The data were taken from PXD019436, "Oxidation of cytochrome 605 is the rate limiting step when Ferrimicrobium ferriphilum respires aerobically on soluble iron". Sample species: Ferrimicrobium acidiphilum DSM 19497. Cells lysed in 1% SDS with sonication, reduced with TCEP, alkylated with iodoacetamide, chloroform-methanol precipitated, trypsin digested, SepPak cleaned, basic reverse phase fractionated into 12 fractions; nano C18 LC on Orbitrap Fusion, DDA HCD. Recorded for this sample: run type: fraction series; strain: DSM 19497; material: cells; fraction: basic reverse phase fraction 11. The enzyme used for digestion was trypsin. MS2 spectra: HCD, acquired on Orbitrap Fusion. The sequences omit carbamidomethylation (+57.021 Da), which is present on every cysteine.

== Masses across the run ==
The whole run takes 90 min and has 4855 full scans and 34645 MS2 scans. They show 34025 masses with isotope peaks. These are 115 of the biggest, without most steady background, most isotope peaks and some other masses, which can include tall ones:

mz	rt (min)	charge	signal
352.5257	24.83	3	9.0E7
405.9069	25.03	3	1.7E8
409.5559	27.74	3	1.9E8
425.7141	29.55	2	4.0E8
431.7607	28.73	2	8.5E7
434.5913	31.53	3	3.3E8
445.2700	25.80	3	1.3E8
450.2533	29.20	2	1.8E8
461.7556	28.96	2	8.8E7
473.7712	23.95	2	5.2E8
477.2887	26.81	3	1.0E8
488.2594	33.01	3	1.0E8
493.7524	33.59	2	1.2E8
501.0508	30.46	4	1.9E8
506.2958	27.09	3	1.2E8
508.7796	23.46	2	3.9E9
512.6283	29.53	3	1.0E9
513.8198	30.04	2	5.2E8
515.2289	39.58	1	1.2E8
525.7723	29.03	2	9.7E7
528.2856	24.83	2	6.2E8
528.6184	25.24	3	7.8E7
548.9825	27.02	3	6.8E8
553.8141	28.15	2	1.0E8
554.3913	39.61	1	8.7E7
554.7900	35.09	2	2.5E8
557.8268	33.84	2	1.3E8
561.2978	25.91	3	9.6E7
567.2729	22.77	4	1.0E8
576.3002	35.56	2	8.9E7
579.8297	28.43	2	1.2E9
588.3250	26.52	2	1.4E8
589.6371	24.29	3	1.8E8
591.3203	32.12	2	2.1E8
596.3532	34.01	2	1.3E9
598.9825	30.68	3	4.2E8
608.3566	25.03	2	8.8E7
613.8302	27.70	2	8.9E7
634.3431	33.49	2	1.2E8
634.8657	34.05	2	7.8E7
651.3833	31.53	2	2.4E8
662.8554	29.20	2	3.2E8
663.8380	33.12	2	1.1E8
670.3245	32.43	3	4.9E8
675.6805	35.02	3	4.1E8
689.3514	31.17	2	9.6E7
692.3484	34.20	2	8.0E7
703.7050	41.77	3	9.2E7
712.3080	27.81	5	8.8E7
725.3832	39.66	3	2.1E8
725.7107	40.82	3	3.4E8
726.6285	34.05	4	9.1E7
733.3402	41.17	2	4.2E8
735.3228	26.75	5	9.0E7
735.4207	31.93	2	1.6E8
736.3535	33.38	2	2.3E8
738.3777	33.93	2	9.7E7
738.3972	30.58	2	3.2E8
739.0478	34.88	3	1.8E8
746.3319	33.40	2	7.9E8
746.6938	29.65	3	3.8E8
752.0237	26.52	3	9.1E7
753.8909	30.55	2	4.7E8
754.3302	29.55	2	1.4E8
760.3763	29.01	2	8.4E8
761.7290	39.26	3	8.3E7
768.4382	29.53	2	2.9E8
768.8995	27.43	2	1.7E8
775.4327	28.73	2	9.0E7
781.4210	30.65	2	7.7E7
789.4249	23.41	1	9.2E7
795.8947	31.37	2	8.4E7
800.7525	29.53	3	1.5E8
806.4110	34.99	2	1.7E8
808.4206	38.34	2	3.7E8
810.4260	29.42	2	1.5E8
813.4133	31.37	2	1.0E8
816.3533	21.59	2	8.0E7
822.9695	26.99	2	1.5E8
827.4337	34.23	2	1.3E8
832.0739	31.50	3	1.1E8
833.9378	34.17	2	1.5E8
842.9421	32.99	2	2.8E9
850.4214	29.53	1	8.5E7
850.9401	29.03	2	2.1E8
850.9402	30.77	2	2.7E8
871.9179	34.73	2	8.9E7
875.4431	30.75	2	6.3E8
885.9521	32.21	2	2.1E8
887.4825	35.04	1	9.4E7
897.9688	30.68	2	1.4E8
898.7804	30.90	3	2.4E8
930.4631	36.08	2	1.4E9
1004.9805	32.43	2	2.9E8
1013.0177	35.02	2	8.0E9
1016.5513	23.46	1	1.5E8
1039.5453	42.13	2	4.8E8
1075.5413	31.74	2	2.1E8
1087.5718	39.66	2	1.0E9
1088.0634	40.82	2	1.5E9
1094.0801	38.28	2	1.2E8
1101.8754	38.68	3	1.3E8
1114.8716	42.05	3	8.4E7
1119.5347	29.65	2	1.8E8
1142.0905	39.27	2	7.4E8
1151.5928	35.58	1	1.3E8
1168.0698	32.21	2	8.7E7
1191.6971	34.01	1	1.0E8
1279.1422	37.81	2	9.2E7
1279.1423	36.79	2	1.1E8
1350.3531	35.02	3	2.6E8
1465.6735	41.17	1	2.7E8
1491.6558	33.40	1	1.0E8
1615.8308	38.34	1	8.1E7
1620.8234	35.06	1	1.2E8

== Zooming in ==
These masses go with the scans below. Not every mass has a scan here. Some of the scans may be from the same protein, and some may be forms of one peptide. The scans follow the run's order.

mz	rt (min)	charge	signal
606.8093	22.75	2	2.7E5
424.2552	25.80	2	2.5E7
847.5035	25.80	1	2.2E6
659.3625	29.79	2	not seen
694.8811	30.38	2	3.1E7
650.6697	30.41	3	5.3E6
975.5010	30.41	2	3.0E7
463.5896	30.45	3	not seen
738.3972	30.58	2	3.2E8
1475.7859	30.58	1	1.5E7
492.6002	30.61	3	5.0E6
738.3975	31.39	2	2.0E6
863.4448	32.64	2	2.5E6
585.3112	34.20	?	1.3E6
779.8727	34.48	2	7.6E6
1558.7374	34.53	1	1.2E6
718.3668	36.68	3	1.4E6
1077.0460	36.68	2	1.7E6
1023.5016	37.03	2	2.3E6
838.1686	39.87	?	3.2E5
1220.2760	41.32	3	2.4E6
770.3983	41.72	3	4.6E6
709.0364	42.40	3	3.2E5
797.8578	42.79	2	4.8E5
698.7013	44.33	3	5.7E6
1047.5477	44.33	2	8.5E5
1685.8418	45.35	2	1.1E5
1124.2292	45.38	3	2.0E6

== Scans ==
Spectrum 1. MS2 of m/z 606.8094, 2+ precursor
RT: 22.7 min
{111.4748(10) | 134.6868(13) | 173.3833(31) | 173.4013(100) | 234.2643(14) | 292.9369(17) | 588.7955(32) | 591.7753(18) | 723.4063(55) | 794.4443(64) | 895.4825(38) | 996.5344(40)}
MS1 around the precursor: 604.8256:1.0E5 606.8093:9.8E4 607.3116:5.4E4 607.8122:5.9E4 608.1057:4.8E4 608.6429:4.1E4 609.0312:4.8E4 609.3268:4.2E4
Likeliest peptide: DTTTAGAVSVYK (probable)
Protein: Periplasmic oligopeptide-binding protein (oppA, A0A0D8FXN5)
Annotation: y(7) = 723.4063, y(8) = 794.4443, y(9) = 895.4825, y(10) = 996.5344

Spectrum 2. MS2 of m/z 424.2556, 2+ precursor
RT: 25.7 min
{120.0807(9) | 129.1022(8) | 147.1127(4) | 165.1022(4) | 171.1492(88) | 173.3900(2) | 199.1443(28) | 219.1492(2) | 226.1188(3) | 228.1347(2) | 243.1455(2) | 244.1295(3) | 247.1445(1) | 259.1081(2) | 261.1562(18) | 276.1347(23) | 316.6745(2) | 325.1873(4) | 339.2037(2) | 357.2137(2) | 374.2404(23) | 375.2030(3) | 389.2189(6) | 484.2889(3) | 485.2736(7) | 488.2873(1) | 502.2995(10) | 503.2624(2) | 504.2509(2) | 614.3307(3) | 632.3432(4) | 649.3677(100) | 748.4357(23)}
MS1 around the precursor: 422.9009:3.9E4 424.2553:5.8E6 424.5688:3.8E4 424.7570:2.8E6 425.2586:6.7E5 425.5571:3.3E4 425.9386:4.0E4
Likeliest peptide: VVFQLNK (secure)
Protein: Periplasmic oligopeptide-binding protein (oppA, A0A0D8FXN5)
Annotation: y(1) = 147.1127, y(2) = 261.1562, y(3) = 374.2404, y(4) = 502.2995, y(5) = 649.3677, y(5)++ = 325.1873, y(6) = 748.4357, b(2) = 199.1443, y(1)-H2O = 129.1022, y(2)-H2O = 243.1455, y(2)-NH3 = 244.1295, y(3)-NH3 = 357.2137, y(4)-H2O = 484.2889, y(4)-NH3 = 485.2736, y(5)-NH3 = 632.3432, y(5)-NH3++ = 316.6745, a(2) = 171.1492, internal VF-CO = 219.1492, internal LN = 228.1347, internal VF = 247.1445, internal FQ = 276.1347, internal VFQ = 375.2030, internal FQL = 389.2189, internal VFQL = 488.2873, internal FQLN = 503.2624, imm(F) = 120.0807

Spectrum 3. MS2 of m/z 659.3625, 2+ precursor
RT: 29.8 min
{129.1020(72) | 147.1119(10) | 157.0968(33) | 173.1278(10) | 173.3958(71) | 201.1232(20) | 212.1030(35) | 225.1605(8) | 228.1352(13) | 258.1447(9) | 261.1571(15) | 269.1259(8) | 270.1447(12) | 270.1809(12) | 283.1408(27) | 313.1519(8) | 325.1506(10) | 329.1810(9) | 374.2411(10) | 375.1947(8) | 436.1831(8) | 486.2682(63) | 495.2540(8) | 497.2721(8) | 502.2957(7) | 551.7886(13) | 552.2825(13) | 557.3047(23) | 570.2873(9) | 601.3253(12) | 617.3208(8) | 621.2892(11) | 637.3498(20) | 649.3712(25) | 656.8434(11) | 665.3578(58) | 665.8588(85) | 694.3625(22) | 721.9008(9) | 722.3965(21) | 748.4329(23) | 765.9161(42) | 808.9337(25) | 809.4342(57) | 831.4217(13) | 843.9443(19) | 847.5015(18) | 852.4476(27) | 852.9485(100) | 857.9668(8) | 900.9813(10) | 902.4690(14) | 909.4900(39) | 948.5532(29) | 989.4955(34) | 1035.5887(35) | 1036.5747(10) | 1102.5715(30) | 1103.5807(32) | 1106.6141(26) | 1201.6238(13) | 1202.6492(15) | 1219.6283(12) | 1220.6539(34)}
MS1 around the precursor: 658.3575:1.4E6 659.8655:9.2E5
Compared with scan 2, the neutral mass is about 470.21 Da heavier. Shared peaks include that scan's y(1), y(2), y(3), y(4), y(5) and y(6).
Likeliest peptide: PNASTVVFQLNK (secure)
Protein: Periplasmic oligopeptide-binding protein (oppA, A0A0D8FXN5)
Annotation: y(1) = 147.1119, y(2) = 261.1571, y(3) = 374.2411, y(4) = 502.2957, y(5) = 649.3712, y(6) = 748.4329, y(7) = 847.5015, y(8) = 948.5532, y(9) = 1035.5887, y(10) = 1106.6141, y(11) = 1220.6539, b(2) = 212.1030, b(3) = 283.1408, b(6) = 570.2873, y(1)-H2O = 129.1020, y(11)-H2O = 1202.6492, b(6)-H2O = 552.2825

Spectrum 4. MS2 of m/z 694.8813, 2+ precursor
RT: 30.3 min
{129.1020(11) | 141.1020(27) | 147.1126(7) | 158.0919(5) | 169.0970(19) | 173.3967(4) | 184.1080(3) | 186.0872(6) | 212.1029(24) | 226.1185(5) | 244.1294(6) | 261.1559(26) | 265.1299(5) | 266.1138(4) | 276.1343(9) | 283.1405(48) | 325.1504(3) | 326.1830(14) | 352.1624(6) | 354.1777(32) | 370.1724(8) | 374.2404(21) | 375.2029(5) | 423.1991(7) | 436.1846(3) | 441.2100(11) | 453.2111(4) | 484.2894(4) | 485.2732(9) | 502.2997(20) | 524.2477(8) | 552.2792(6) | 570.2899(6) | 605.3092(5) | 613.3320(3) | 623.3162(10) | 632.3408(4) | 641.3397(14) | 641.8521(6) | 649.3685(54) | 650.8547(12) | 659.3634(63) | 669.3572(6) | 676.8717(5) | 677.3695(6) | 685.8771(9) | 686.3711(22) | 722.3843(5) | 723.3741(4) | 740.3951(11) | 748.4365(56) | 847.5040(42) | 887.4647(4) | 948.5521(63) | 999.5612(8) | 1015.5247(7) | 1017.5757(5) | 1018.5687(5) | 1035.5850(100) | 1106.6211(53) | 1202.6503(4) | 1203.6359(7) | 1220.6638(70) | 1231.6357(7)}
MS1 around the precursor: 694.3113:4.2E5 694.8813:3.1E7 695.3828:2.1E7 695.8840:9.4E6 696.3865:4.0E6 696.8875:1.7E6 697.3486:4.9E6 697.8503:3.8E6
Compared with scan 3, this peptide measures about 71.04 Da heavier. Recurring here: that scan's y(4), y(5), y(6), y(7), y(8), y(9), y(10) and y(11). Moved by the same mass: scan 3's b(2) to 283.1405 (b(3) here), b(3) to 354.1777 (b(4) here).
Likeliest peptide: APNASTVVFQLNK (secure)
Protein: Periplasmic oligopeptide-binding protein (oppA, A0A0D8FXN5)
Annotation: y(1) = 147.1126, y(2) = 261.1559, y(3) = 374.2404, y(4) = 502.2997, y(5) = 649.3685, y(6) = 748.4365, y(7) = 847.5040, y(8) = 948.5521, y(9) = 1035.5850, y(10) = 1106.6211, y(11) = 1220.6638, y(12)++ = 659.3634, b(2) = 169.0970, b(3) = 283.1405, b(4) = 354.1777, b(5) = 441.2100, b(8) = 740.3951, b(9) = 887.4647, b(10) = 1015.5247, y(1)-H2O = 129.1020, y(2)-NH3 = 244.1294, y(4)-H2O = 484.2894, y(4)-NH3 = 485.2732, y(5)-NH3 = 632.3408, y(9)-H2O = 1017.5757, y(11)-H2O = 1202.6503, y(11)-NH3 = 1203.6359, y(12)-NH3++ = 650.8547, b(3)-H2O = 265.1299, b(3)-NH3 = 266.1138, b(5)-H2O = 423.1991, b(6)-H2O = 524.2477, b(7)-H2O = 623.3162, b(8)-H2O = 722.3843, b(8)-NH3 = 723.3741, a(2) = 141.1020, a(4) = 326.1830, precursor-H2O++ = 685.8771, precursor-NH3++ = 686.3711, internal NA-CO = 158.0919, internal PN-CO = 184.1080, internal NA = 186.0872, internal PN = 212.1029, internal FQ = 276.1343, internal PNAS = 370.1724, internal VFQ = 375.2029, internal PNASTV = 570.2899

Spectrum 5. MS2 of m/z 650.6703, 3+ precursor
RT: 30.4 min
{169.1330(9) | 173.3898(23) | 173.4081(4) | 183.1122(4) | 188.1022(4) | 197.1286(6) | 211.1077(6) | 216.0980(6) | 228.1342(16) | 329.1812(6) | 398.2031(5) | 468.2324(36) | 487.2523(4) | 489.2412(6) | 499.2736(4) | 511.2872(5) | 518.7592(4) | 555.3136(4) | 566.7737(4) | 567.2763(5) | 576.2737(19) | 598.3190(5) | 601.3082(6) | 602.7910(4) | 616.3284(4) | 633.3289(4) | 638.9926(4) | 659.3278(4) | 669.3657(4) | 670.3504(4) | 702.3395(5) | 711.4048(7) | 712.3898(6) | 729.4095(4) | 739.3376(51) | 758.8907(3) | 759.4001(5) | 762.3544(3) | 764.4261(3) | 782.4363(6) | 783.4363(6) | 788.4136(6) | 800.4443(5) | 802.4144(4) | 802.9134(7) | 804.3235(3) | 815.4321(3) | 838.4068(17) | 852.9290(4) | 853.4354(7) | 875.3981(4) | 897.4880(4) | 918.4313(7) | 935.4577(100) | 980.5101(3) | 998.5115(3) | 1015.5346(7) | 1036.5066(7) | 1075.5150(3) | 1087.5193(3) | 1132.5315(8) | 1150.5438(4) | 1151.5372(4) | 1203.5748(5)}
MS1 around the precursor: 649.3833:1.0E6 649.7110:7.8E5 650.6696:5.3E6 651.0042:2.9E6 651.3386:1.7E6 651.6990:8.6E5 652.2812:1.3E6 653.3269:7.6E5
Likeliest peptide: LNTSLSLANTPVYSNNNK (secure)
Protein: Periplasmic oligopeptide-binding protein (oppA, A0A0D8FXN5)
Annotation: y(3)++ = 188.1022, y(4) = 489.2412, y(5) = 576.2737, y(6) = 739.3376, y(7) = 838.4068, y(8) = 935.4577, y(8)++ = 468.2324, y(9) = 1036.5066, y(9)++ = 518.7592, y(10) = 1150.5438, b(2) = 228.1342, b(3) = 329.1812, b(6) = 616.3284, b(7) = 729.4095, b(8) = 800.4443, b(10) = 1015.5346, y(8)-NH3 = 918.4313, y(10)-H2O = 1132.5315, y(10)-H2O++ = 566.7737, y(11)-H2O = 1203.5748, y(12)-NH3++ = 659.3278, y(14)-H2O++ = 758.8907, y(15)-H2O++ = 802.4144, y(16)-H2O++ = 852.9290, b(2)-NH3 = 211.1077, b(4)-H2O = 398.2031, b(5)-H2O = 511.2872, b(6)-H2O = 598.3190, b(7)-H2O = 711.4048, b(7)-NH3 = 712.3898, b(8)-H2O = 782.4363, b(10)-NH3 = 998.5115, internal PV-CO = 169.1330, internal PV = 197.1286, internal NT = 216.0980, y(10)-H2O++ 13C = 567.2763, y(15)-H2O++ 13C = 802.9134, y(16)-H2O++ 13C = 853.4354, y(10) 13C = 1151.5372

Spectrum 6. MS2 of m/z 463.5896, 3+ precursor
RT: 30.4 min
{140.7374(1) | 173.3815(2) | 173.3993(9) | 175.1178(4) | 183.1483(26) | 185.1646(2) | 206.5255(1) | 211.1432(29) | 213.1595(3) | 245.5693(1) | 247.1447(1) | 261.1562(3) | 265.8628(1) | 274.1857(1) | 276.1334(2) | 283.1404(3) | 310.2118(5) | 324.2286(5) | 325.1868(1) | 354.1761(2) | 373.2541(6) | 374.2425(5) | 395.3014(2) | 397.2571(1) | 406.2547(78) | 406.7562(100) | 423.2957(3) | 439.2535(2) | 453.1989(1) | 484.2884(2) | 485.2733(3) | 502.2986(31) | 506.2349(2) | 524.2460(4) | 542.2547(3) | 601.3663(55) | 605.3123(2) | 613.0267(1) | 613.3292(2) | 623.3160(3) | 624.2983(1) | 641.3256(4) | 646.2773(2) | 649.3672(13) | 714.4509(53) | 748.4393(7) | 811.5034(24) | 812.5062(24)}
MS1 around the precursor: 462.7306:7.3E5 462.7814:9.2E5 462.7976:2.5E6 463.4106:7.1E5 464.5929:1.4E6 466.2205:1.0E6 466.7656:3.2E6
The same neutral mass as scan 4, in a different charge state and at about the same time. Shared peaks include scan 4's b(3), b(4), y(2), y(3), y(4), y(5) and y(6).
Likeliest peptide: APNASTVVFQLNK (secure)
Protein: Periplasmic oligopeptide-binding protein (oppA, A0A0D8FXN5)
Annotation: y(2) = 261.1562, y(3) = 374.2425, y(4) = 502.2986, y(5) = 649.3672, y(5)++ = 325.1868, y(6) = 748.4393, b(3) = 283.1404, b(4) = 354.1761, b(6) = 542.2547, b(7) = 641.3256, y(4)-H2O = 484.2884, y(4)-NH3 = 485.2733, b(6)-H2O = 524.2460, b(7)-H2O = 623.3160, b(7)-NH3 = 624.2983, a(7) = 613.3292

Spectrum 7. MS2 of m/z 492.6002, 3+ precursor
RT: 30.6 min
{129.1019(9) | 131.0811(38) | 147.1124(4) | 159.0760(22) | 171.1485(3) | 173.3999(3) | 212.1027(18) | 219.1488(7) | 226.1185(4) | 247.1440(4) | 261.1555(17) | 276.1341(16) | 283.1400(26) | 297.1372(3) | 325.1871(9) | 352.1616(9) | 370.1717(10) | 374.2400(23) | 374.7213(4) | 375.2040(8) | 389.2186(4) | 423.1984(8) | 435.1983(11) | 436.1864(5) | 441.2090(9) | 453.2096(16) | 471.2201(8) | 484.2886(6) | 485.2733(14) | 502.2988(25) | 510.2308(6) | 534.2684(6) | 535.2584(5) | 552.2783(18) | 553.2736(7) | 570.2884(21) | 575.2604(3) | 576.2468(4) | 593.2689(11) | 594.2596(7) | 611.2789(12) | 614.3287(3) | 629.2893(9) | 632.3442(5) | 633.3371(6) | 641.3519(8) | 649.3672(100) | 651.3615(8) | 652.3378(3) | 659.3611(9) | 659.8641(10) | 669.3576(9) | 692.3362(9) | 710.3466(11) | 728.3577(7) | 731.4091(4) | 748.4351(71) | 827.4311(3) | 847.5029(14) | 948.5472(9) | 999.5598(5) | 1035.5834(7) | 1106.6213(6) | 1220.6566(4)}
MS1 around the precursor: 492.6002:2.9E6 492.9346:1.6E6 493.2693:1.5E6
Against scan 4, this peptide measures about 87.03 Da heavier. The peaks in common include that scan's y(5), y(6), y(7), y(8), y(9), y(10), y(11) and y(12)++. Moved by the same mass: that scan's b(3) to 370.1717 (b(4) here), b(4) to 441.2090 (b(5) here), b(8) to 827.4311 (b(9) here).
Likeliest peptide: SAPNASTVVFQLNK (secure)
Protein: Periplasmic oligopeptide-binding protein (oppA, A0A0D8FXN5)
Annotation: y(1) = 147.1124, y(2) = 261.1555, y(2)++ = 131.0811, y(3) = 374.2400, y(4) = 502.2988, y(5) = 649.3672, y(5)++ = 325.1871, y(6) = 748.4351, y(6)++ = 374.7213, y(7) = 847.5029, y(8) = 948.5472, y(9) = 1035.5834, y(10) = 1106.6213, y(11) = 1220.6566, y(12)++ = 659.3611, b(2) = 159.0760, b(4) = 370.1717, b(5) = 441.2090, b(7) = 629.2893, b(8) = 728.3577, b(9) = 827.4311, y(1)-H2O = 129.1019, y(4)-H2O = 484.2886, y(4)-NH3 = 485.2733, y(5)-NH3 = 632.3442, y(6)-NH3 = 731.4091, b(4)-H2O = 352.1616, b(5)-H2O = 423.1984, b(6)-H2O = 510.2308, b(7)-H2O = 611.2789, b(8)-H2O = 710.3466, internal PN = 212.1027, internal VF-CO = 219.1488, internal VF = 247.1440, internal FQ = 276.1341, internal APN = 283.1400, internal VFQ = 375.2040, internal FQL = 389.2186, internal PNAST = 471.2201, internal PNASTV = 570.2884, y(12)++ 13C = 659.8641

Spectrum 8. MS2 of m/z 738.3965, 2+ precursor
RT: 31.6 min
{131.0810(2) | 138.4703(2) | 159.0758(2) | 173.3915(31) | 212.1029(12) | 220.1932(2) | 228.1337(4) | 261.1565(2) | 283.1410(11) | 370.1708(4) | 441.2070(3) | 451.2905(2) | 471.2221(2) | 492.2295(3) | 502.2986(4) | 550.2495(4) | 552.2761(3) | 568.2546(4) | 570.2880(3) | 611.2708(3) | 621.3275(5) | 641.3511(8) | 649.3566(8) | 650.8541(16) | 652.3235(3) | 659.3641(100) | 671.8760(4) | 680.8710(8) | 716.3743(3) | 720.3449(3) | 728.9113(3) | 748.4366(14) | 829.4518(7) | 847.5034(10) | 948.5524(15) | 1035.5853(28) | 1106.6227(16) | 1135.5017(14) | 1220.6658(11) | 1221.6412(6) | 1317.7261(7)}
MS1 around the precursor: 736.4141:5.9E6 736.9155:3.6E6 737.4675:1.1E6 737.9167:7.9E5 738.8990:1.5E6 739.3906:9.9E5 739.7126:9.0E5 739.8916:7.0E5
Same neutral mass as scan 7, at another charge. The peaks in common include scan 7's y(4), y(6), y(7), y(8), y(9), y(10), y(11) and y(12)++.
Likeliest peptide: SAPNASTVVFQLNK (secure)
Protein: Periplasmic oligopeptide-binding protein (oppA, A0A0D8FXN5)
Annotation: y(2) = 261.1565, y(4) = 502.2986, y(6) = 748.4366, y(7) = 847.5034, y(8) = 948.5524, y(9) = 1035.5853, y(10) = 1106.6227, y(11) = 1220.6658, y(12) = 1317.7261, y(12)++ = 659.3641, b(2) = 159.0758, b(4) = 370.1708, b(5) = 441.2070, y(12)-NH3++ = 650.8541, a(2) = 131.0810, a(3) = 228.1337, internal PN = 212.1029, internal APN = 283.1410, internal PNAST = 471.2221, internal PNASTV = 570.2880

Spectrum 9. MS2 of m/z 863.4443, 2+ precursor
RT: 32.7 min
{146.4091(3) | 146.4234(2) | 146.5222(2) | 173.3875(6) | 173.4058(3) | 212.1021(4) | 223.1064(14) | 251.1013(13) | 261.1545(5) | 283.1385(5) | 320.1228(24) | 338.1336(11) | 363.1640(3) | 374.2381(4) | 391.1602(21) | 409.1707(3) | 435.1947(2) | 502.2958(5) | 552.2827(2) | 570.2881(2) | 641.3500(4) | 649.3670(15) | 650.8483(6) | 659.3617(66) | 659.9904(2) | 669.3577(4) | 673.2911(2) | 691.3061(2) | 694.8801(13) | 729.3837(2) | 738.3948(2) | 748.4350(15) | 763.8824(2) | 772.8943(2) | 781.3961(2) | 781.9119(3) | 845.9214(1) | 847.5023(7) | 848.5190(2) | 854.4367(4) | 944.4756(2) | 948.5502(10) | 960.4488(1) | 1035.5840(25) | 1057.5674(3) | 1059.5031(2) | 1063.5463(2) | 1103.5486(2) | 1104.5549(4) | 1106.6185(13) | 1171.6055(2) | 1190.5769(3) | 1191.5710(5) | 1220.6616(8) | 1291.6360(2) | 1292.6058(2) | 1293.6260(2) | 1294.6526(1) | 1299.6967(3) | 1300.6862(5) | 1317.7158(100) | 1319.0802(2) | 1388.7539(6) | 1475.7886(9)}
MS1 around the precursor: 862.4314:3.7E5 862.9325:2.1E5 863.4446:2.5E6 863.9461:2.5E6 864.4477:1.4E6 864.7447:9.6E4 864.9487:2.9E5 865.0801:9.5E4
Against scan 7, the neutral mass is about 250.10 Da heavier. Shared peaks include that scan's y(5), y(6), y(7), y(8), y(9), y(10), y(11) and y(12)++. Moved by the same mass: that scan's b(2) to 409.1707 (b(4) here), b(5) to 691.3061 (b(7) here).
Likeliest peptide: SYSAPNASTVVFQLNK (secure)
Protein: Periplasmic oligopeptide-binding protein (oppA, A0A0D8FXN5)
Annotation: y(2) = 261.1545, y(3) = 374.2381, y(4) = 502.2958, y(5) = 649.3670, y(6) = 748.4350, y(7) = 847.5023, y(8) = 948.5502, y(9) = 1035.5840, y(10) = 1106.6185, y(11) = 1220.6616, y(12) = 1317.7158, y(12)++ = 659.3617, y(13) = 1388.7539, y(13)++ = 694.8801, y(14) = 1475.7886, y(14)++ = 738.3948, b(2) = 251.1013, b(3) = 338.1336, b(4) = 409.1707, b(7) = 691.3061, y(12)-H2O = 1299.6967, y(12)-NH3 = 1300.6862, y(12)-NH3++ = 650.8483, y(14)-H2O++ = 729.3837, b(3)-H2O = 320.1228, b(4)-H2O = 391.1602, b(7)-H2O = 673.2911, b(10)-H2O = 960.4488, b(11)-H2O = 1059.5031, a(2) = 223.1064, precursor-H2O++ = 854.4367, internal PN = 212.1021, internal APN = 283.1385, internal PNASTV = 570.2881

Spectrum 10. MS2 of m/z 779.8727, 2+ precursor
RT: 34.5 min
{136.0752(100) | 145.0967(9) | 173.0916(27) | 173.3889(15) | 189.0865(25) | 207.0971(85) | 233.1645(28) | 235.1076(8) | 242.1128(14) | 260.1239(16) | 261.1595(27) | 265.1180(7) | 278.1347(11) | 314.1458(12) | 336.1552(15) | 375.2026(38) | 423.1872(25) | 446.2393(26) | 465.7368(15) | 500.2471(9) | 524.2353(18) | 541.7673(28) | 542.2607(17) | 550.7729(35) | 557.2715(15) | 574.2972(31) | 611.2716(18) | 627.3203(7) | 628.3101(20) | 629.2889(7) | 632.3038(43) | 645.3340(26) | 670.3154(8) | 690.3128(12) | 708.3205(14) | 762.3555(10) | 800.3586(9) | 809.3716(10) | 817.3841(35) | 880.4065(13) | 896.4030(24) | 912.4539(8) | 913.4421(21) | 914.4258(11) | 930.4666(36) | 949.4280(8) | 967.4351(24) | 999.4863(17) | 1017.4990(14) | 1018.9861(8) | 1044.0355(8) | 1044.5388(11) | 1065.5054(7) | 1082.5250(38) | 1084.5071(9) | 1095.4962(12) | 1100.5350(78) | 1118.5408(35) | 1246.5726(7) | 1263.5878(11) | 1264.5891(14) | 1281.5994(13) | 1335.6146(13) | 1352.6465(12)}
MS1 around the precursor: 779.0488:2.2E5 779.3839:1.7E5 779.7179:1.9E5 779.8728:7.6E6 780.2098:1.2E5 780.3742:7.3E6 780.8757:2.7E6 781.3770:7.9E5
Likeliest peptide: FLNAQAGDLSTYATS (secure)
Protein: Periplasmic oligopeptide-binding protein (oppA, A0A0D8FXN5)
Annotation: y(2) = 207.0971, y(3) = 278.1347, b(2) = 261.1595, b(3) = 375.2026, b(4) = 446.2393, b(5) = 574.2972, b(6) = 645.3340, b(8) = 817.3841, b(9) = 930.4666, b(10) = 1017.4990, b(11) = 1118.5408, b(12) = 1281.5994, b(13) = 1352.6465, y(2)-H2O = 189.0865, y(3)-H2O = 260.1239, y(4)-H2O = 423.1872, y(5)-H2O = 524.2353, y(6)-H2O = 611.2716, y(9)-H2O = 896.4030, y(10)-H2O = 967.4351, y(11)-H2O = 1095.4962, b(5)-NH3 = 557.2715, b(6)-H2O = 627.3203, b(6)-NH3 = 628.3101, b(8)-NH3 = 800.3586, b(9)-H2O = 912.4539, b(9)-NH3 = 913.4421, b(10)-H2O = 999.4863, b(11)-H2O = 1100.5350, b(12)-H2O = 1263.5878, b(12)-NH3 = 1264.5891, b(13)-NH3 = 1335.6146, a(2) = 233.1645, internal AT-CO = 145.0967, internal AT = 173.0916, internal YA = 235.1076, internal TY = 265.1180, internal NAQ = 314.1458, internal TYA = 336.1552, imm(Y) = 136.0752

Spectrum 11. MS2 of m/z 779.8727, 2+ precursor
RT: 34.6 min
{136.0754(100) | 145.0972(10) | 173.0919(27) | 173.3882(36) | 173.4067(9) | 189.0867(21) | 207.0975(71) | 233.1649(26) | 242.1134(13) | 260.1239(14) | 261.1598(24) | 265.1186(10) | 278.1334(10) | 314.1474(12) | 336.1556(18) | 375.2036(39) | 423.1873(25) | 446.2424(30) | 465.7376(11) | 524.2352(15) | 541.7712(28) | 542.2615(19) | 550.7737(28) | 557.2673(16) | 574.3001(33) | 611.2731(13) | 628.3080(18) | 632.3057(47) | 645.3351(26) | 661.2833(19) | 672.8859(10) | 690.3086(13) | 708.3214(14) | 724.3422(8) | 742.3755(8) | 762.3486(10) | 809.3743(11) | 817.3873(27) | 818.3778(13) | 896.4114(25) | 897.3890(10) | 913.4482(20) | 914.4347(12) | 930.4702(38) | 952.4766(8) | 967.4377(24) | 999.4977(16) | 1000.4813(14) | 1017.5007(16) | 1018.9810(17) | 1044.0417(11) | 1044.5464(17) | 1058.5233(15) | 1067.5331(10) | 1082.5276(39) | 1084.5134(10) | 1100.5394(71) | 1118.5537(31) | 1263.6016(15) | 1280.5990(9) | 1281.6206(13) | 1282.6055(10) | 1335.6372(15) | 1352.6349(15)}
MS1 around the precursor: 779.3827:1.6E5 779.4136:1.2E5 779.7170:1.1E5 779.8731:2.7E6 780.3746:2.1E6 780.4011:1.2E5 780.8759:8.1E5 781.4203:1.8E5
The same precursor as scan 10 and at about the same time. Recurring here: scan 10's b(8), b(9), b(10), b(11), b(12), b(13), y(2) and y(3).
Likeliest peptide: FLNAQAGDLSTYATS (secure)
Protein: Periplasmic oligopeptide-binding protein (oppA, A0A0D8FXN5)
Annotation: y(2) = 207.0975, y(3) = 278.1334, y(7) = 742.3755, b(2) = 261.1598, b(3) = 375.2036, b(4) = 446.2424, b(5) = 574.3001, b(6) = 645.3351, b(8) = 817.3873, b(9) = 930.4702, b(10) = 1017.5007, b(11) = 1118.5537, b(12) = 1281.6206, b(13) = 1352.6349, y(2)-H2O = 189.0867, y(3)-H2O = 260.1239, y(4)-H2O = 423.1873, y(5)-H2O = 524.2352, y(6)-H2O = 611.2731, y(7)-H2O = 724.3422, y(9)-H2O = 896.4114, y(10)-H2O = 967.4377, y(13)-H2O = 1280.5990, b(5)-NH3 = 557.2673, b(6)-NH3 = 628.3080, b(9)-NH3 = 913.4482, b(10)-H2O = 999.4977, b(10)-NH3 = 1000.4813, b(11)-H2O = 1100.5394, b(12)-H2O = 1263.6016, b(13)-NH3 = 1335.6372, a(2) = 233.1649, internal AT-CO = 145.0972, internal AT = 173.0919, internal TY = 265.1186, internal NAQ = 314.1474, internal TYA = 336.1556, imm(Y) = 136.0754

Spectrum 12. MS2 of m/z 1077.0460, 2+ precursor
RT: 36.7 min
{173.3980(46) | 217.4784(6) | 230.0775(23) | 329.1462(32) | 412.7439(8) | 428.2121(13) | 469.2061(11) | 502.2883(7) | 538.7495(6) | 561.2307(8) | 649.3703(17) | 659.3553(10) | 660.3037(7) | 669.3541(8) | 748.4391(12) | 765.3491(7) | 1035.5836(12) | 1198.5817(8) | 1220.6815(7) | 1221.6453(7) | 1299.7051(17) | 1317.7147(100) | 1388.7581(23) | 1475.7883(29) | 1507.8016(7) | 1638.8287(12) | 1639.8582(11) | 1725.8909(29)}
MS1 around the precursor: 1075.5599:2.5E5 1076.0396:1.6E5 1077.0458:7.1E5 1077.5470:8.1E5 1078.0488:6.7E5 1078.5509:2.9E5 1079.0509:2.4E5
Relative to scan 9, the neutral mass is about 427.20 Da heavier. The peaks in common include that scan's y(5), y(6), y(9), y(11), y(12), y(12)++, y(13) and y(14). Shifted by that mass: scan 9's b(3) to 765.3491 (b(7) here).
Likeliest peptide: DNVVSYSAPNASTVVFQLNK (secure)
Protein: Periplasmic oligopeptide-binding protein (oppA, A0A0D8FXN5)
Annotation: y(5) = 649.3703, y(6) = 748.4391, y(9) = 1035.5836, y(11) = 1220.6815, y(12) = 1317.7147, y(12)++ = 659.3553, y(13) = 1388.7581, y(14) = 1475.7883, y(15) = 1638.8287, y(16) = 1725.8909, b(2) = 230.0775, b(3) = 329.1462, b(4) = 428.2121, b(7) = 765.3491, y(12)-H2O = 1299.7051, b(6)-H2O = 660.3037

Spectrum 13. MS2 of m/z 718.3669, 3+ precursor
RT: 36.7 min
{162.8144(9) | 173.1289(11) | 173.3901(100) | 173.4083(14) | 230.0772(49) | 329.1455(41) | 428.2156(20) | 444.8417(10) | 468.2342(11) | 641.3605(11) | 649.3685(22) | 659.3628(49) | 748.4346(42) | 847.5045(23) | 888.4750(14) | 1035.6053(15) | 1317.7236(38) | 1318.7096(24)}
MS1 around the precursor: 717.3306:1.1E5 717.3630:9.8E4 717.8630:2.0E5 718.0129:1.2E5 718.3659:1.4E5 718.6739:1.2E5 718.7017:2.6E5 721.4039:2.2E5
Same neutral mass as scan 12, at another charge and at about the same time. The peaks in common include that scan's b(2), b(3), b(4), y(5), y(6), y(12) and y(12)++.
Likeliest peptide: DNVVSYSAPNASTVVFQLNK (probable)
Protein: Periplasmic oligopeptide-binding protein (oppA, A0A0D8FXN5)
Annotation: y(5) = 649.3685, y(6) = 748.4346, y(7) = 847.5045, y(12) = 1317.7236, y(12)++ = 659.3628, b(2) = 230.0772, b(3) = 329.1455, b(4) = 428.2156

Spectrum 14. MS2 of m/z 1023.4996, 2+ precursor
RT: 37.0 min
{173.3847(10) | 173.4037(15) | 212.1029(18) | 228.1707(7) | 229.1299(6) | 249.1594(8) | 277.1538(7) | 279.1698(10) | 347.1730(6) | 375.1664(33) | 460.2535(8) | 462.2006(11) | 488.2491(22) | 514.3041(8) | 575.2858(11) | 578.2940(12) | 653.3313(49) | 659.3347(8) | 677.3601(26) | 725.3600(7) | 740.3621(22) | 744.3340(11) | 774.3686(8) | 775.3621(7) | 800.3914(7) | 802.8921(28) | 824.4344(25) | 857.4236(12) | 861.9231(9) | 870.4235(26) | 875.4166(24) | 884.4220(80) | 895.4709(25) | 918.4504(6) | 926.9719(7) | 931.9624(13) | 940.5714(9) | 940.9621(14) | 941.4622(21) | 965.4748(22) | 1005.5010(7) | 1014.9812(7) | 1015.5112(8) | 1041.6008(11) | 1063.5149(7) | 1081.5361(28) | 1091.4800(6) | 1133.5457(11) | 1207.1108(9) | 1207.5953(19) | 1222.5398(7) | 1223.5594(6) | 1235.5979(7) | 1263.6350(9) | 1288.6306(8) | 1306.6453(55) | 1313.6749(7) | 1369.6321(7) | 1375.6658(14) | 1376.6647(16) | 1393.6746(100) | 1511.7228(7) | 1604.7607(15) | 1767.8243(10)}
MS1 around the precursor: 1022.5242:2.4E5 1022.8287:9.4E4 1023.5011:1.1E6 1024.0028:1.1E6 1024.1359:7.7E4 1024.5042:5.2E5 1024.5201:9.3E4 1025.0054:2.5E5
Likeliest peptide: VKGGTAYFAEGPGASPNYIF (secure)
Protein: Periplasmic oligopeptide-binding protein (oppA, A0A0D8FXN5)
Annotation: y(2) = 279.1698, y(5) = 653.3313, y(6) = 740.3621, y(9) = 965.4748, y(13) = 1369.6321, b(2) = 228.1707, b(6) = 514.3041, b(7) = 677.3601, b(8) = 824.4344, b(9) = 895.4709, b(11) = 1081.5361, b(13) = 1235.5979, b(14) = 1306.6453, b(15) = 1393.6746, b(17) = 1604.7607, b(17)++ = 802.8921, b(18) = 1767.8243, b(18)++ = 884.4220, b(19)++ = 940.9621, y(11)-H2O = 1133.5457, b(11)-H2O = 1063.5149, b(14)-H2O = 1288.6306, b(15)-H2O = 1375.6658, b(15)-NH3 = 1376.6647, b(18)-H2O++ = 875.4166, b(19)-H2O++ = 931.9624, precursor-NH3++ = 1014.9812, internal PN = 212.1029, internal YI-CO = 249.1594, internal YI = 277.1538, internal PNY = 375.1664, internal SPNY = 462.2006, internal PNYI = 488.2491, b(19)++ 13C = 941.4622

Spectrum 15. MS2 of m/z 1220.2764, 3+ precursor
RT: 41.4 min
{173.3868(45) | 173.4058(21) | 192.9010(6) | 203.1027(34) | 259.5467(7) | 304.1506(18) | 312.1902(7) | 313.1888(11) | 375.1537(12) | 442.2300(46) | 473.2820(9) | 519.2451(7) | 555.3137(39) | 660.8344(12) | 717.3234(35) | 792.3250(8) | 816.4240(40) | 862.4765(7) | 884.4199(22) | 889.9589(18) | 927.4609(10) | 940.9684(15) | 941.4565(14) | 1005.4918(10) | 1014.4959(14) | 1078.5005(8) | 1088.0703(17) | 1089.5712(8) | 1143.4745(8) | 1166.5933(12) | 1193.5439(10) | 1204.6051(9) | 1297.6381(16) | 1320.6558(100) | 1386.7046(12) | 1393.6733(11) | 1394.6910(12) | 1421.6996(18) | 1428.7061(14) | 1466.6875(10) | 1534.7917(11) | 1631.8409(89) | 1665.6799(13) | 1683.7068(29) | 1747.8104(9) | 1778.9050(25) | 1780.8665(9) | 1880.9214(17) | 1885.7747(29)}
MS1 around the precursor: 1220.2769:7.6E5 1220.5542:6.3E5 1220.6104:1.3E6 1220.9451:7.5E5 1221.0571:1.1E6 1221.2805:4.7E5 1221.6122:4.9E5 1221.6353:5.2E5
Against scan 14, this peptide measures about 1612.82 Da heavier. The peaks in common include that scan's b(15), b(18)++ and b(19)++.
Likeliest peptide: VKGGTAYFAEGPGASPNYIFPLTPSTNFSVDNLAR (uncertain)
Protein: Periplasmic oligopeptide-binding protein (oppA, A0A0D8FXN5), if the peptide is right
Annotation: y(4) = 473.2820, y(12) = 1320.6558, y(12)++ = 660.8344, y(13) = 1421.6996, y(14) = 1534.7917, y(15) = 1631.8409, y(15)++ = 816.4240, y(16) = 1778.9050, y(16)++ = 889.9589, b(15) = 1393.6733, b(18)++ = 884.4199, b(19) = 1880.9214, b(19)++ = 940.9684, b(20)++ = 1014.4959, b(20)-H2O++ = 1005.4918, internal PLT = 312.1902, internal VDNL = 442.2300

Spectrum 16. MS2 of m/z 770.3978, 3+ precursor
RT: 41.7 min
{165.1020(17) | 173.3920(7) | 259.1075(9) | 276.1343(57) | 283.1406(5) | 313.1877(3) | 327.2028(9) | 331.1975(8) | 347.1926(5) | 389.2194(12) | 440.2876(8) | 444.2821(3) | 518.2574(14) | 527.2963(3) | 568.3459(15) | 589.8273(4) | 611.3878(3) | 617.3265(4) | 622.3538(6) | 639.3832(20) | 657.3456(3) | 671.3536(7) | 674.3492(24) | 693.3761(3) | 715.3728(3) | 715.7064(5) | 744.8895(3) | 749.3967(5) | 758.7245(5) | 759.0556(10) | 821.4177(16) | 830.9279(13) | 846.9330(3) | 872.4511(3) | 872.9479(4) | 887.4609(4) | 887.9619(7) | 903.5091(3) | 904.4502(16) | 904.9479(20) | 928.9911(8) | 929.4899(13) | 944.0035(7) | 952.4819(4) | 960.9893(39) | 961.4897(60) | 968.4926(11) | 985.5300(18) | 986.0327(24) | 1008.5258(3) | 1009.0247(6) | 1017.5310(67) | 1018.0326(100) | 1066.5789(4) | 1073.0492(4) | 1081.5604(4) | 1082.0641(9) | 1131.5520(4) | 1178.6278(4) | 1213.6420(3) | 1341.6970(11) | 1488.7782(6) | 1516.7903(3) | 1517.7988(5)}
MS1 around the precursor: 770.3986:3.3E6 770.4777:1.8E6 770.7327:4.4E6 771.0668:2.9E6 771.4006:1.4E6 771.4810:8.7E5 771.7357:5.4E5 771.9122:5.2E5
Likeliest peptide: FQILM(+15.99)YRPLYFFGVGNKAE (secure)
Protein: Periplasmic oligopeptide-binding protein (oppA, A0A0D8FXN5)
Annotation: y(3) = 347.1926, y(5) = 518.2574, y(6) = 617.3265, y(7) = 674.3492, y(8) = 821.4177, y(10) = 1131.5520, y(13)++ = 749.3967, y(14)++ = 830.9279, y(15)++ = 904.4502, y(16)++ = 960.9893, y(17)++ = 1017.5310, b(2) = 276.1343, b(3) = 389.2194, b(7) = 968.4926, b(9) = 1178.6278, b(9)++ = 589.8273, b(10) = 1341.6970, b(10)++ = 671.3536, b(11) = 1488.7782, b(11)++ = 744.8895, b(13)++ = 846.9330, b(18)++ = 1081.5604, y(15)-CH4SO++ = 872.4511, y(16)-CH4SO++ = 928.9911, y(16)-NH3++ = 952.4819, y(17)-CH4SO++ = 985.5300, y(17)-H2O++ = 1008.5258, y(17)-NH3++ = 1009.0247, b(2)-NH3 = 259.1075, b(14)-H2O++ = 887.4609, b(14)-NH3++ = 887.9619, b(18)-NH3++ = 1073.0492, y(15)-CH4SO++ 13C = 872.9479, y(15)++ 13C = 904.9479, y(16)-CH4SO++ 13C = 929.4899, y(16)++ 13C = 961.4897, y(17)-CH4SO++ 13C = 986.0327, y(17)++ 13C = 1018.0326, b(18)++ 13C = 1082.0641

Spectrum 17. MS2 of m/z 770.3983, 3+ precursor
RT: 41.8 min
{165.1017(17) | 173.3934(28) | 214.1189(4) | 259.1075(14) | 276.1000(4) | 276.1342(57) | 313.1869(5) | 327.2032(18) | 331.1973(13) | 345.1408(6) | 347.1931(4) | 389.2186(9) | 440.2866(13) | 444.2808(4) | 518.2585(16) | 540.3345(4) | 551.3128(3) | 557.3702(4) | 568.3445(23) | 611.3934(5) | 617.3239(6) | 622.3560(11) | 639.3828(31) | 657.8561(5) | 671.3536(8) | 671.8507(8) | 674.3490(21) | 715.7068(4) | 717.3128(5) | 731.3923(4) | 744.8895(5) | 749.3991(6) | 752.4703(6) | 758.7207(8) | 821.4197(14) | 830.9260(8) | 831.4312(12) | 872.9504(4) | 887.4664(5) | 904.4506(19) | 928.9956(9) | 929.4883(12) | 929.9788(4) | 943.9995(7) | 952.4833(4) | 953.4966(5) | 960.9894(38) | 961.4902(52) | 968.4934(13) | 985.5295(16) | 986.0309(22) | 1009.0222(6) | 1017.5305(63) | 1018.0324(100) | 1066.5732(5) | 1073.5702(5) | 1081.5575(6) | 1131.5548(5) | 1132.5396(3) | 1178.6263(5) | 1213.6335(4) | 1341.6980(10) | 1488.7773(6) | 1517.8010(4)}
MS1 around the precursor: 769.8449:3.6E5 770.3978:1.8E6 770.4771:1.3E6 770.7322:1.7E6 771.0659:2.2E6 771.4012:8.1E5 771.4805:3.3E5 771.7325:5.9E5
Same precursor as scan 16 and at about the same time. The peaks in common include that scan's y(7), y(8), y(10), y(13)++, y(14)++, y(15)++, y(16)++ and y(17)++.
Likeliest peptide: FQILM(+15.99)YRPLYFFGVGNKAE (secure)
Protein: Periplasmic oligopeptide-binding protein (oppA, A0A0D8FXN5)
Annotation: y(3) = 347.1931, y(5) = 518.2585, y(6) = 617.3239, y(7) = 674.3490, y(8) = 821.4197, y(10) = 1131.5548, y(13)++ = 749.3991, y(14)++ = 830.9260, y(15)++ = 904.4506, y(16)++ = 960.9894, y(17)++ = 1017.5305, b(2) = 276.1342, b(3) = 389.2186, b(7) = 968.4934, b(9) = 1178.6263, b(10) = 1341.6980, b(10)++ = 671.3536, b(11) = 1488.7773, b(11)++ = 744.8895, b(18)++ = 1081.5575, y(16)-CH4SO++ = 928.9956, y(16)-NH3++ = 952.4833, y(17)-CH4SO++ = 985.5295, y(17)-NH3++ = 1009.0222, b(2)-NH3 = 259.1075, b(14)-H2O++ = 887.4664, internal GVG = 214.1189, b(10)++ 13C = 671.8507, y(14)++ 13C = 831.4312, y(16)++ 13C = 961.4902, y(17)-CH4SO++ 13C = 986.0309, y(17)++ 13C = 1018.0324

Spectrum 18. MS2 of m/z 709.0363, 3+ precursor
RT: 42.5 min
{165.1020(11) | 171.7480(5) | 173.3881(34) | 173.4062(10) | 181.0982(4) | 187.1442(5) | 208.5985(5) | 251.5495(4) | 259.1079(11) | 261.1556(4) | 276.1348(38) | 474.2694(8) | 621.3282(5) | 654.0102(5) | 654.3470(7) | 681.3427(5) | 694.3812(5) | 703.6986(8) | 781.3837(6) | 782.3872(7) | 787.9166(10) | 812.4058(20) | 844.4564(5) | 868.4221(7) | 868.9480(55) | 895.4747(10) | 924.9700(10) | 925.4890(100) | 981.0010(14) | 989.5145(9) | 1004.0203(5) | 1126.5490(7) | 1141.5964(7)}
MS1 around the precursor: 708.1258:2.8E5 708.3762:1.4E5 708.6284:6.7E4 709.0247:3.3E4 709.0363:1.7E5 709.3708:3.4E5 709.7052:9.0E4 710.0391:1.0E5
Compared with scan 16, the neutral mass is about 184.08 Da lighter. Shared peaks include scan 16's b(2). Moved by the same mass, divided by the ion's charge: scan 16's y(15)++ to 812.4058 (y(13)++ here), y(16)++ to 868.9480 (y(14)++ here), y(17)++ to 925.4890 (y(15)++ here).
Likeliest peptide: FQILM(+31.99)YRPLYFFGVGNK (probable)
Protein: Periplasmic oligopeptide-binding protein (oppA, A0A0D8FXN5)
Annotation: y(2) = 261.1556, y(5) = 474.2694, y(6) = 621.3282, y(10) = 1141.5964, y(13)++ = 812.4058, y(14)++ = 868.9480, y(15)++ = 925.4890, y(16)++ = 989.5145, b(2) = 276.1348, b(2)-NH3 = 259.1079, b(14)-H2O++ = 895.4747, b(16)-H2O++ = 981.0010

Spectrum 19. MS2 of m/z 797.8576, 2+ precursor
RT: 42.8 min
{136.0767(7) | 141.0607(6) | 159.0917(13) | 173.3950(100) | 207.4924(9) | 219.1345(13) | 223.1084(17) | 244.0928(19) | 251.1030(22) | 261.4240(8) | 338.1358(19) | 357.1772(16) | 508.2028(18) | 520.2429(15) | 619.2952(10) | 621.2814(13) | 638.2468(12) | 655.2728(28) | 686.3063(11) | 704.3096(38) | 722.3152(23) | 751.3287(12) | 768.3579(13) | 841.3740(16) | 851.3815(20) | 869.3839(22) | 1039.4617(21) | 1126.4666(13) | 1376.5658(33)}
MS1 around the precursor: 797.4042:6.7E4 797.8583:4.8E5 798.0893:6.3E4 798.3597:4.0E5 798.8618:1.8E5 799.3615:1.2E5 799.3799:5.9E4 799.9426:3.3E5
Likeliest peptide: SYSPTWFTYNELS (probable)
Protein: Periplasmic oligopeptide-binding protein (oppA, A0A0D8FXN5)
Annotation: y(2) = 219.1345, b(2) = 251.1030, b(3) = 338.1358, b(6) = 722.3152, b(7) = 869.3839, b(6)-H2O = 704.3096, b(7)-H2O = 851.3815, a(2) = 223.1084, internal NE = 244.0928, internal NEL = 357.1772, internal TYNE = 508.2028, internal YNEL = 520.2429, imm(Y) = 136.0767, imm(W) = 159.0917

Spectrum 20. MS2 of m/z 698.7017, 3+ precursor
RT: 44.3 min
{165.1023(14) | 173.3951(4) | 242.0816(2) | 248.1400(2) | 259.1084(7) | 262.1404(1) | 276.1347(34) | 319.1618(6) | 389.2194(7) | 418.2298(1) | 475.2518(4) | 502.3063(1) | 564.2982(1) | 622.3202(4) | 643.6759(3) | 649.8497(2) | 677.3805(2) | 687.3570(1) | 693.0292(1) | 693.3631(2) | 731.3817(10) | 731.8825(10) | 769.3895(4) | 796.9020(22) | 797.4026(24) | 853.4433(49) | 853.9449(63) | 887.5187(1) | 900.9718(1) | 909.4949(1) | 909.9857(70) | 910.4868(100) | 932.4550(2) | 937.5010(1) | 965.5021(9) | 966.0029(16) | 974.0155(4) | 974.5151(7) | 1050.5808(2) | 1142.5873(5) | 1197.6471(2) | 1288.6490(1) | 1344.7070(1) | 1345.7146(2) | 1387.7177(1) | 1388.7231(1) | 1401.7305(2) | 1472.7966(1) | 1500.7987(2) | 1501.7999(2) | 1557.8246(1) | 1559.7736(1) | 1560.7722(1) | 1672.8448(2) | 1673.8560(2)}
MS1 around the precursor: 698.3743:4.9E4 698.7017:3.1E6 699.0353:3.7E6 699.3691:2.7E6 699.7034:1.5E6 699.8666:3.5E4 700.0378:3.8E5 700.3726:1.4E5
Relative to scan 18, the neutral mass is about 31.00 Da lighter. Shared peaks include that scan's b(2). Moved by the same mass, divided by the ion's charge: that scan's y(13)++ to 796.9020, y(14)++ to 853.4433, y(15)++ to 909.9857, y(16)++ to 974.0155.
Likeliest peptide: FQILMYRPLYFFGVGN(+0.98)K (secure)
Protein: Periplasmic oligopeptide-binding protein (oppA, A0A0D8FXN5)
Annotation: y(2) = 262.1404, y(3) = 319.1618, y(4) = 418.2298, y(5) = 475.2518, y(6) = 622.3202, y(7) = 769.3895, y(8) = 932.4550, y(10) = 1142.5873, y(11)++ = 649.8497, y(12)++ = 731.3817, y(13)++ = 796.9020, y(14)++ = 853.4433, y(15)++ = 909.9857, y(16)++ = 974.0155, b(2) = 276.1347, b(3) = 389.2194, b(4) = 502.3063, b(2)-NH3 = 259.1084, a(2) = 248.1400, precursor-NH3+++ = 693.0292, internal LMYR = 564.2982, precursor-NH3+++ 13C = 693.3631, y(12)++ 13C = 731.8825, y(13)++ 13C = 797.4026, y(14)++ 13C = 853.9449, y(15)++ 13C = 910.4868, y(16)++ 13C = 974.5151

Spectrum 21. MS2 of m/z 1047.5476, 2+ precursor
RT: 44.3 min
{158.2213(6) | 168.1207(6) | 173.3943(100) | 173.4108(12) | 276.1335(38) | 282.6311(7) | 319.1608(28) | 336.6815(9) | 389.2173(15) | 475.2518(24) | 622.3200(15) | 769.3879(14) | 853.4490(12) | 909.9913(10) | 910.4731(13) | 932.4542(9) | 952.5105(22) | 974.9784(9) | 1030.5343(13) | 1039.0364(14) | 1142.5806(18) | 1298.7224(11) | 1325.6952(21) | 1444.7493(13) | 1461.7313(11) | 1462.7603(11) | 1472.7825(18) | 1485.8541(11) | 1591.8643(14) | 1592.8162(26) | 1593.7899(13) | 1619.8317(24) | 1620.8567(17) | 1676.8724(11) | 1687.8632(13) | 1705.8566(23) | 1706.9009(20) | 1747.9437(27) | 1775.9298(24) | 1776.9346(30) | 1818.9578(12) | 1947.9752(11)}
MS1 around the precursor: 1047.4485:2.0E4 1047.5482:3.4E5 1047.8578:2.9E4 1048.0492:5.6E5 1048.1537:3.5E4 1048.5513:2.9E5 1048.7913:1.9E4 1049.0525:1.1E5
The same neutral mass as scan 20, in a different charge state and at about the same time. Shared peaks include that scan's y(3), y(5), y(6), y(7), y(8), y(10), y(14)++ and y(15)++.
Likeliest peptide: FQILMYRPLYFFGVGN(+0.98)K (probable)
Protein: Periplasmic oligopeptide-binding protein (oppA, A0A0D8FXN5)
Annotation: y(3) = 319.1608, y(5) = 475.2518, y(6) = 622.3200, y(7) = 769.3879, y(8) = 932.4542, y(10) = 1142.5806, y(12) = 1461.7313, y(13) = 1592.8162, y(14) = 1705.8566, y(14)++ = 853.4490, y(15) = 1818.9578, y(15)++ = 909.9913, b(2) = 276.1335, b(3) = 389.2173, b(7) = 952.5105, b(10) = 1325.6952, b(11) = 1472.7825, b(12) = 1619.8317, b(13) = 1676.8724, b(14) = 1775.9298, b(16) = 1947.9752, y(12)-NH3 = 1444.7493, a(14) = 1747.9437, precursor-NH3++ = 1039.0364, b(14) 13C = 1776.9346

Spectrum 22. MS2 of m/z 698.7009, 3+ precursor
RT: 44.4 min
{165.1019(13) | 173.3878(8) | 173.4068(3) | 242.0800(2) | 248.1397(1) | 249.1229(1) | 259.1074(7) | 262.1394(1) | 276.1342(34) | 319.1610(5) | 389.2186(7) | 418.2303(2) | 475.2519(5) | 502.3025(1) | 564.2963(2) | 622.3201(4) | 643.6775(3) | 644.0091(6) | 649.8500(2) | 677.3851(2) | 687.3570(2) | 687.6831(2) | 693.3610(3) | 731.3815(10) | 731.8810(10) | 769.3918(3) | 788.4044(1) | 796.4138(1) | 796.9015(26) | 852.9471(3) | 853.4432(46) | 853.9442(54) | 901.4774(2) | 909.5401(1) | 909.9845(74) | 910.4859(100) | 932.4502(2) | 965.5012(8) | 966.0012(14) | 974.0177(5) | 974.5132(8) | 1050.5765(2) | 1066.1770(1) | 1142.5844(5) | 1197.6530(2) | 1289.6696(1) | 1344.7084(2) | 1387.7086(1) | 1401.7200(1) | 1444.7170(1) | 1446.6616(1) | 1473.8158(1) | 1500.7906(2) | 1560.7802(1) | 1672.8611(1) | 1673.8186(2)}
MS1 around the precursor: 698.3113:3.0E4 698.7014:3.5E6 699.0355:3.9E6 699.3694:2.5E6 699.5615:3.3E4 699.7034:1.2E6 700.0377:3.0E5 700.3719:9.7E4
The same neutral mass as scan 21, in a different charge state and at about the same time. The peaks in common include that scan's y(3), y(5), y(6), y(7), y(8), y(10), y(14)++ and y(15)++.
Likeliest peptide: FQILMYRPLYFFGVGN(+0.98)K (secure)
Protein: Periplasmic oligopeptide-binding protein (oppA, A0A0D8FXN5)
Annotation: y(2) = 262.1394, y(3) = 319.1610, y(4) = 418.2303, y(5) = 475.2519, y(6) = 622.3201, y(7) = 769.3918, y(8) = 932.4502, y(10) = 1142.5844, y(11)++ = 649.8500, y(12)++ = 731.3815, y(13)++ = 796.9015, y(14)++ = 853.4432, y(15)++ = 909.9845, y(16)++ = 974.0177, b(2) = 276.1342, b(3) = 389.2186, b(4) = 502.3025, b(6) = 796.4138, y(12)-NH3 = 1444.7170, y(15)-NH3++ = 901.4774, b(2)-NH3 = 259.1074, a(2) = 248.1397, internal LMYR = 564.2963, y(12)++ 13C = 731.8810, y(14)++ 13C = 853.9442, y(15)++ 13C = 910.4859, y(16)++ 13C = 974.5132

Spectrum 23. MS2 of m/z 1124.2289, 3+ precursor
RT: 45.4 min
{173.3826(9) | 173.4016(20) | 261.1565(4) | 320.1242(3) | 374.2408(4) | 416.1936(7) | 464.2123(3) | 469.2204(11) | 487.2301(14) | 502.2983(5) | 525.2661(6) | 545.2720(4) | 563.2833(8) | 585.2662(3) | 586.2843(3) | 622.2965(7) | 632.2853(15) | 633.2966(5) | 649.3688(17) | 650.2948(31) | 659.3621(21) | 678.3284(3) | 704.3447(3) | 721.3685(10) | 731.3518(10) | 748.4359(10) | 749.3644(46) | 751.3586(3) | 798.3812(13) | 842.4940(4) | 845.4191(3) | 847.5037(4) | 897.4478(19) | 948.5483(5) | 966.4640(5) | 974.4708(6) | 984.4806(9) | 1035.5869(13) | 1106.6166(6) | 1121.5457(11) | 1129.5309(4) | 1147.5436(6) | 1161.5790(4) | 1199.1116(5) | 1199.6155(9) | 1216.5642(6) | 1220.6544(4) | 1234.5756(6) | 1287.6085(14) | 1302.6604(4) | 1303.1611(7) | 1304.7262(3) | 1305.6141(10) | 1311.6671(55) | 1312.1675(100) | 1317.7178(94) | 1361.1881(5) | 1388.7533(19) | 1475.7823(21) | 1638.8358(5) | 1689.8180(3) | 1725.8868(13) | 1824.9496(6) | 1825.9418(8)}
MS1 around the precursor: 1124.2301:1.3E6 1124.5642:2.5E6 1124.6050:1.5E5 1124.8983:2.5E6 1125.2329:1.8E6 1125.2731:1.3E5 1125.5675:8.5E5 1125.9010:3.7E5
Relative to scan 13, the neutral mass is about 1217.59 Da heavier. The peaks in common include that scan's y(5), y(6), y(7), y(12) and y(12)++.
Likeliest peptide: SAWAAYVPGAFPDNVVSYSAPNASTVVFQLNK (secure)
Protein: Periplasmic oligopeptide-binding protein (oppA, A0A0D8FXN5)
Annotation: y(2) = 261.1565, y(3) = 374.2408, y(4) = 502.2983, y(5) = 649.3688, y(6) = 748.4359, y(7) = 847.5037, y(8) = 948.5483, y(9) = 1035.5869, y(10) = 1106.6166, y(11) = 1220.6544, y(12) = 1317.7178, y(12)++ = 659.3621, y(13) = 1388.7533, y(14) = 1475.7823, y(15) = 1638.8358, y(16) = 1725.8868, y(17) = 1824.9496, y(22)++ = 1199.1116, y(25)++ = 1311.6671, y(26)++ = 1361.1881, b(4) = 416.1936, b(5) = 487.2301, b(6) = 650.2948, b(7) = 749.3644, b(10) = 974.4708, b(11) = 1121.5457, y(25)-H2O++ = 1302.6604, y(25)-NH3++ = 1303.1611, b(5)-H2O = 469.2204, b(6)-H2O = 632.2853, b(7)-H2O = 731.3518, a(6) = 622.2965, a(7) = 721.3685, internal PDNVV = 525.2661, internal PGAFPD = 585.2662, y(22)++ 13C = 1199.6155, y(25)++ 13C = 1312.1675, y(17) 13C = 1825.9418

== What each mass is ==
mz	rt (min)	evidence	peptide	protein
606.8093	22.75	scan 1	DTTTAGAVSVYK	oppA
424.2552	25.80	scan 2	VVFQLNK	oppA
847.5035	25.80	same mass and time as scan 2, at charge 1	VVFQLNK	oppA
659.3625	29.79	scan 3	PNASTVVFQLNK	oppA
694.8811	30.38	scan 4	APNASTVVFQLNK	oppA
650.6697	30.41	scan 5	LNTSLSLANTPVYSNNNK	oppA
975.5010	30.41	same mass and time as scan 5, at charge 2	LNTSLSLANTPVYSNNNK	oppA
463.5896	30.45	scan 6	APNASTVVFQLNK	oppA
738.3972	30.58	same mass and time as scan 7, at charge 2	SAPNASTVVFQLNK	oppA
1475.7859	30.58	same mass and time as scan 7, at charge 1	SAPNASTVVFQLNK	oppA
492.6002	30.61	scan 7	SAPNASTVVFQLNK	oppA
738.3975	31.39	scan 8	SAPNASTVVFQLNK	oppA
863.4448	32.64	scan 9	SYSAPNASTVVFQLNK	oppA
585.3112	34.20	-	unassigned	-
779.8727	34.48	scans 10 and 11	FLNAQAGDLSTYATS	oppA
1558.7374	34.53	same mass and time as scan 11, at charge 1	FLNAQAGDLSTYATS	oppA
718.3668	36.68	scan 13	DNVVSYSAPNASTVVFQLNK	oppA
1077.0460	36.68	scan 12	DNVVSYSAPNASTVVFQLNK	oppA
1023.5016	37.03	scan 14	VKGGTAYFAEGPGASPNYIF	oppA
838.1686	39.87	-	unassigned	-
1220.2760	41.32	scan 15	VKGGTAYFAEGPGASPNYIFPLTPSTNFSVDNLAR (uncertain)	oppA, if the peptide is right
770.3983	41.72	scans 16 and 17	FQILM(+15.99)YRPLYFFGVGNKAE	oppA
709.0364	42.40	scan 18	FQILM(+31.99)YRPLYFFGVGNK	oppA
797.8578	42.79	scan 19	SYSPTWFTYNELS	oppA
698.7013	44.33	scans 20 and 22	FQILMYRPLYFFGVGN(+0.98)K	oppA
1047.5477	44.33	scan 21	FQILMYRPLYFFGVGN(+0.98)K	oppA
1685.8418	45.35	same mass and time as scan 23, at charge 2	SAWAAYVPGAFPDNVVSYSAPNASTVVFQLNK	oppA
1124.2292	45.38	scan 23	SAWAAYVPGAFPDNVVSYSAPNASTVVFQLNK	oppA

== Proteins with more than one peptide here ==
- Scans 1, 2, 3, 4, 5, 6, 7, 8, 9, 10, 11, 12, 13, 14, 16, 17, 18, 19, 20, 21, 22 and 23: 14 peptides of Periplasmic oligopeptide-binding protein (oppA, A0A0D8FXN5). These scans cover residues 54-73, 89-125, 159-203 and 231-257 of its 626 residues. Scan 15 may belong here too.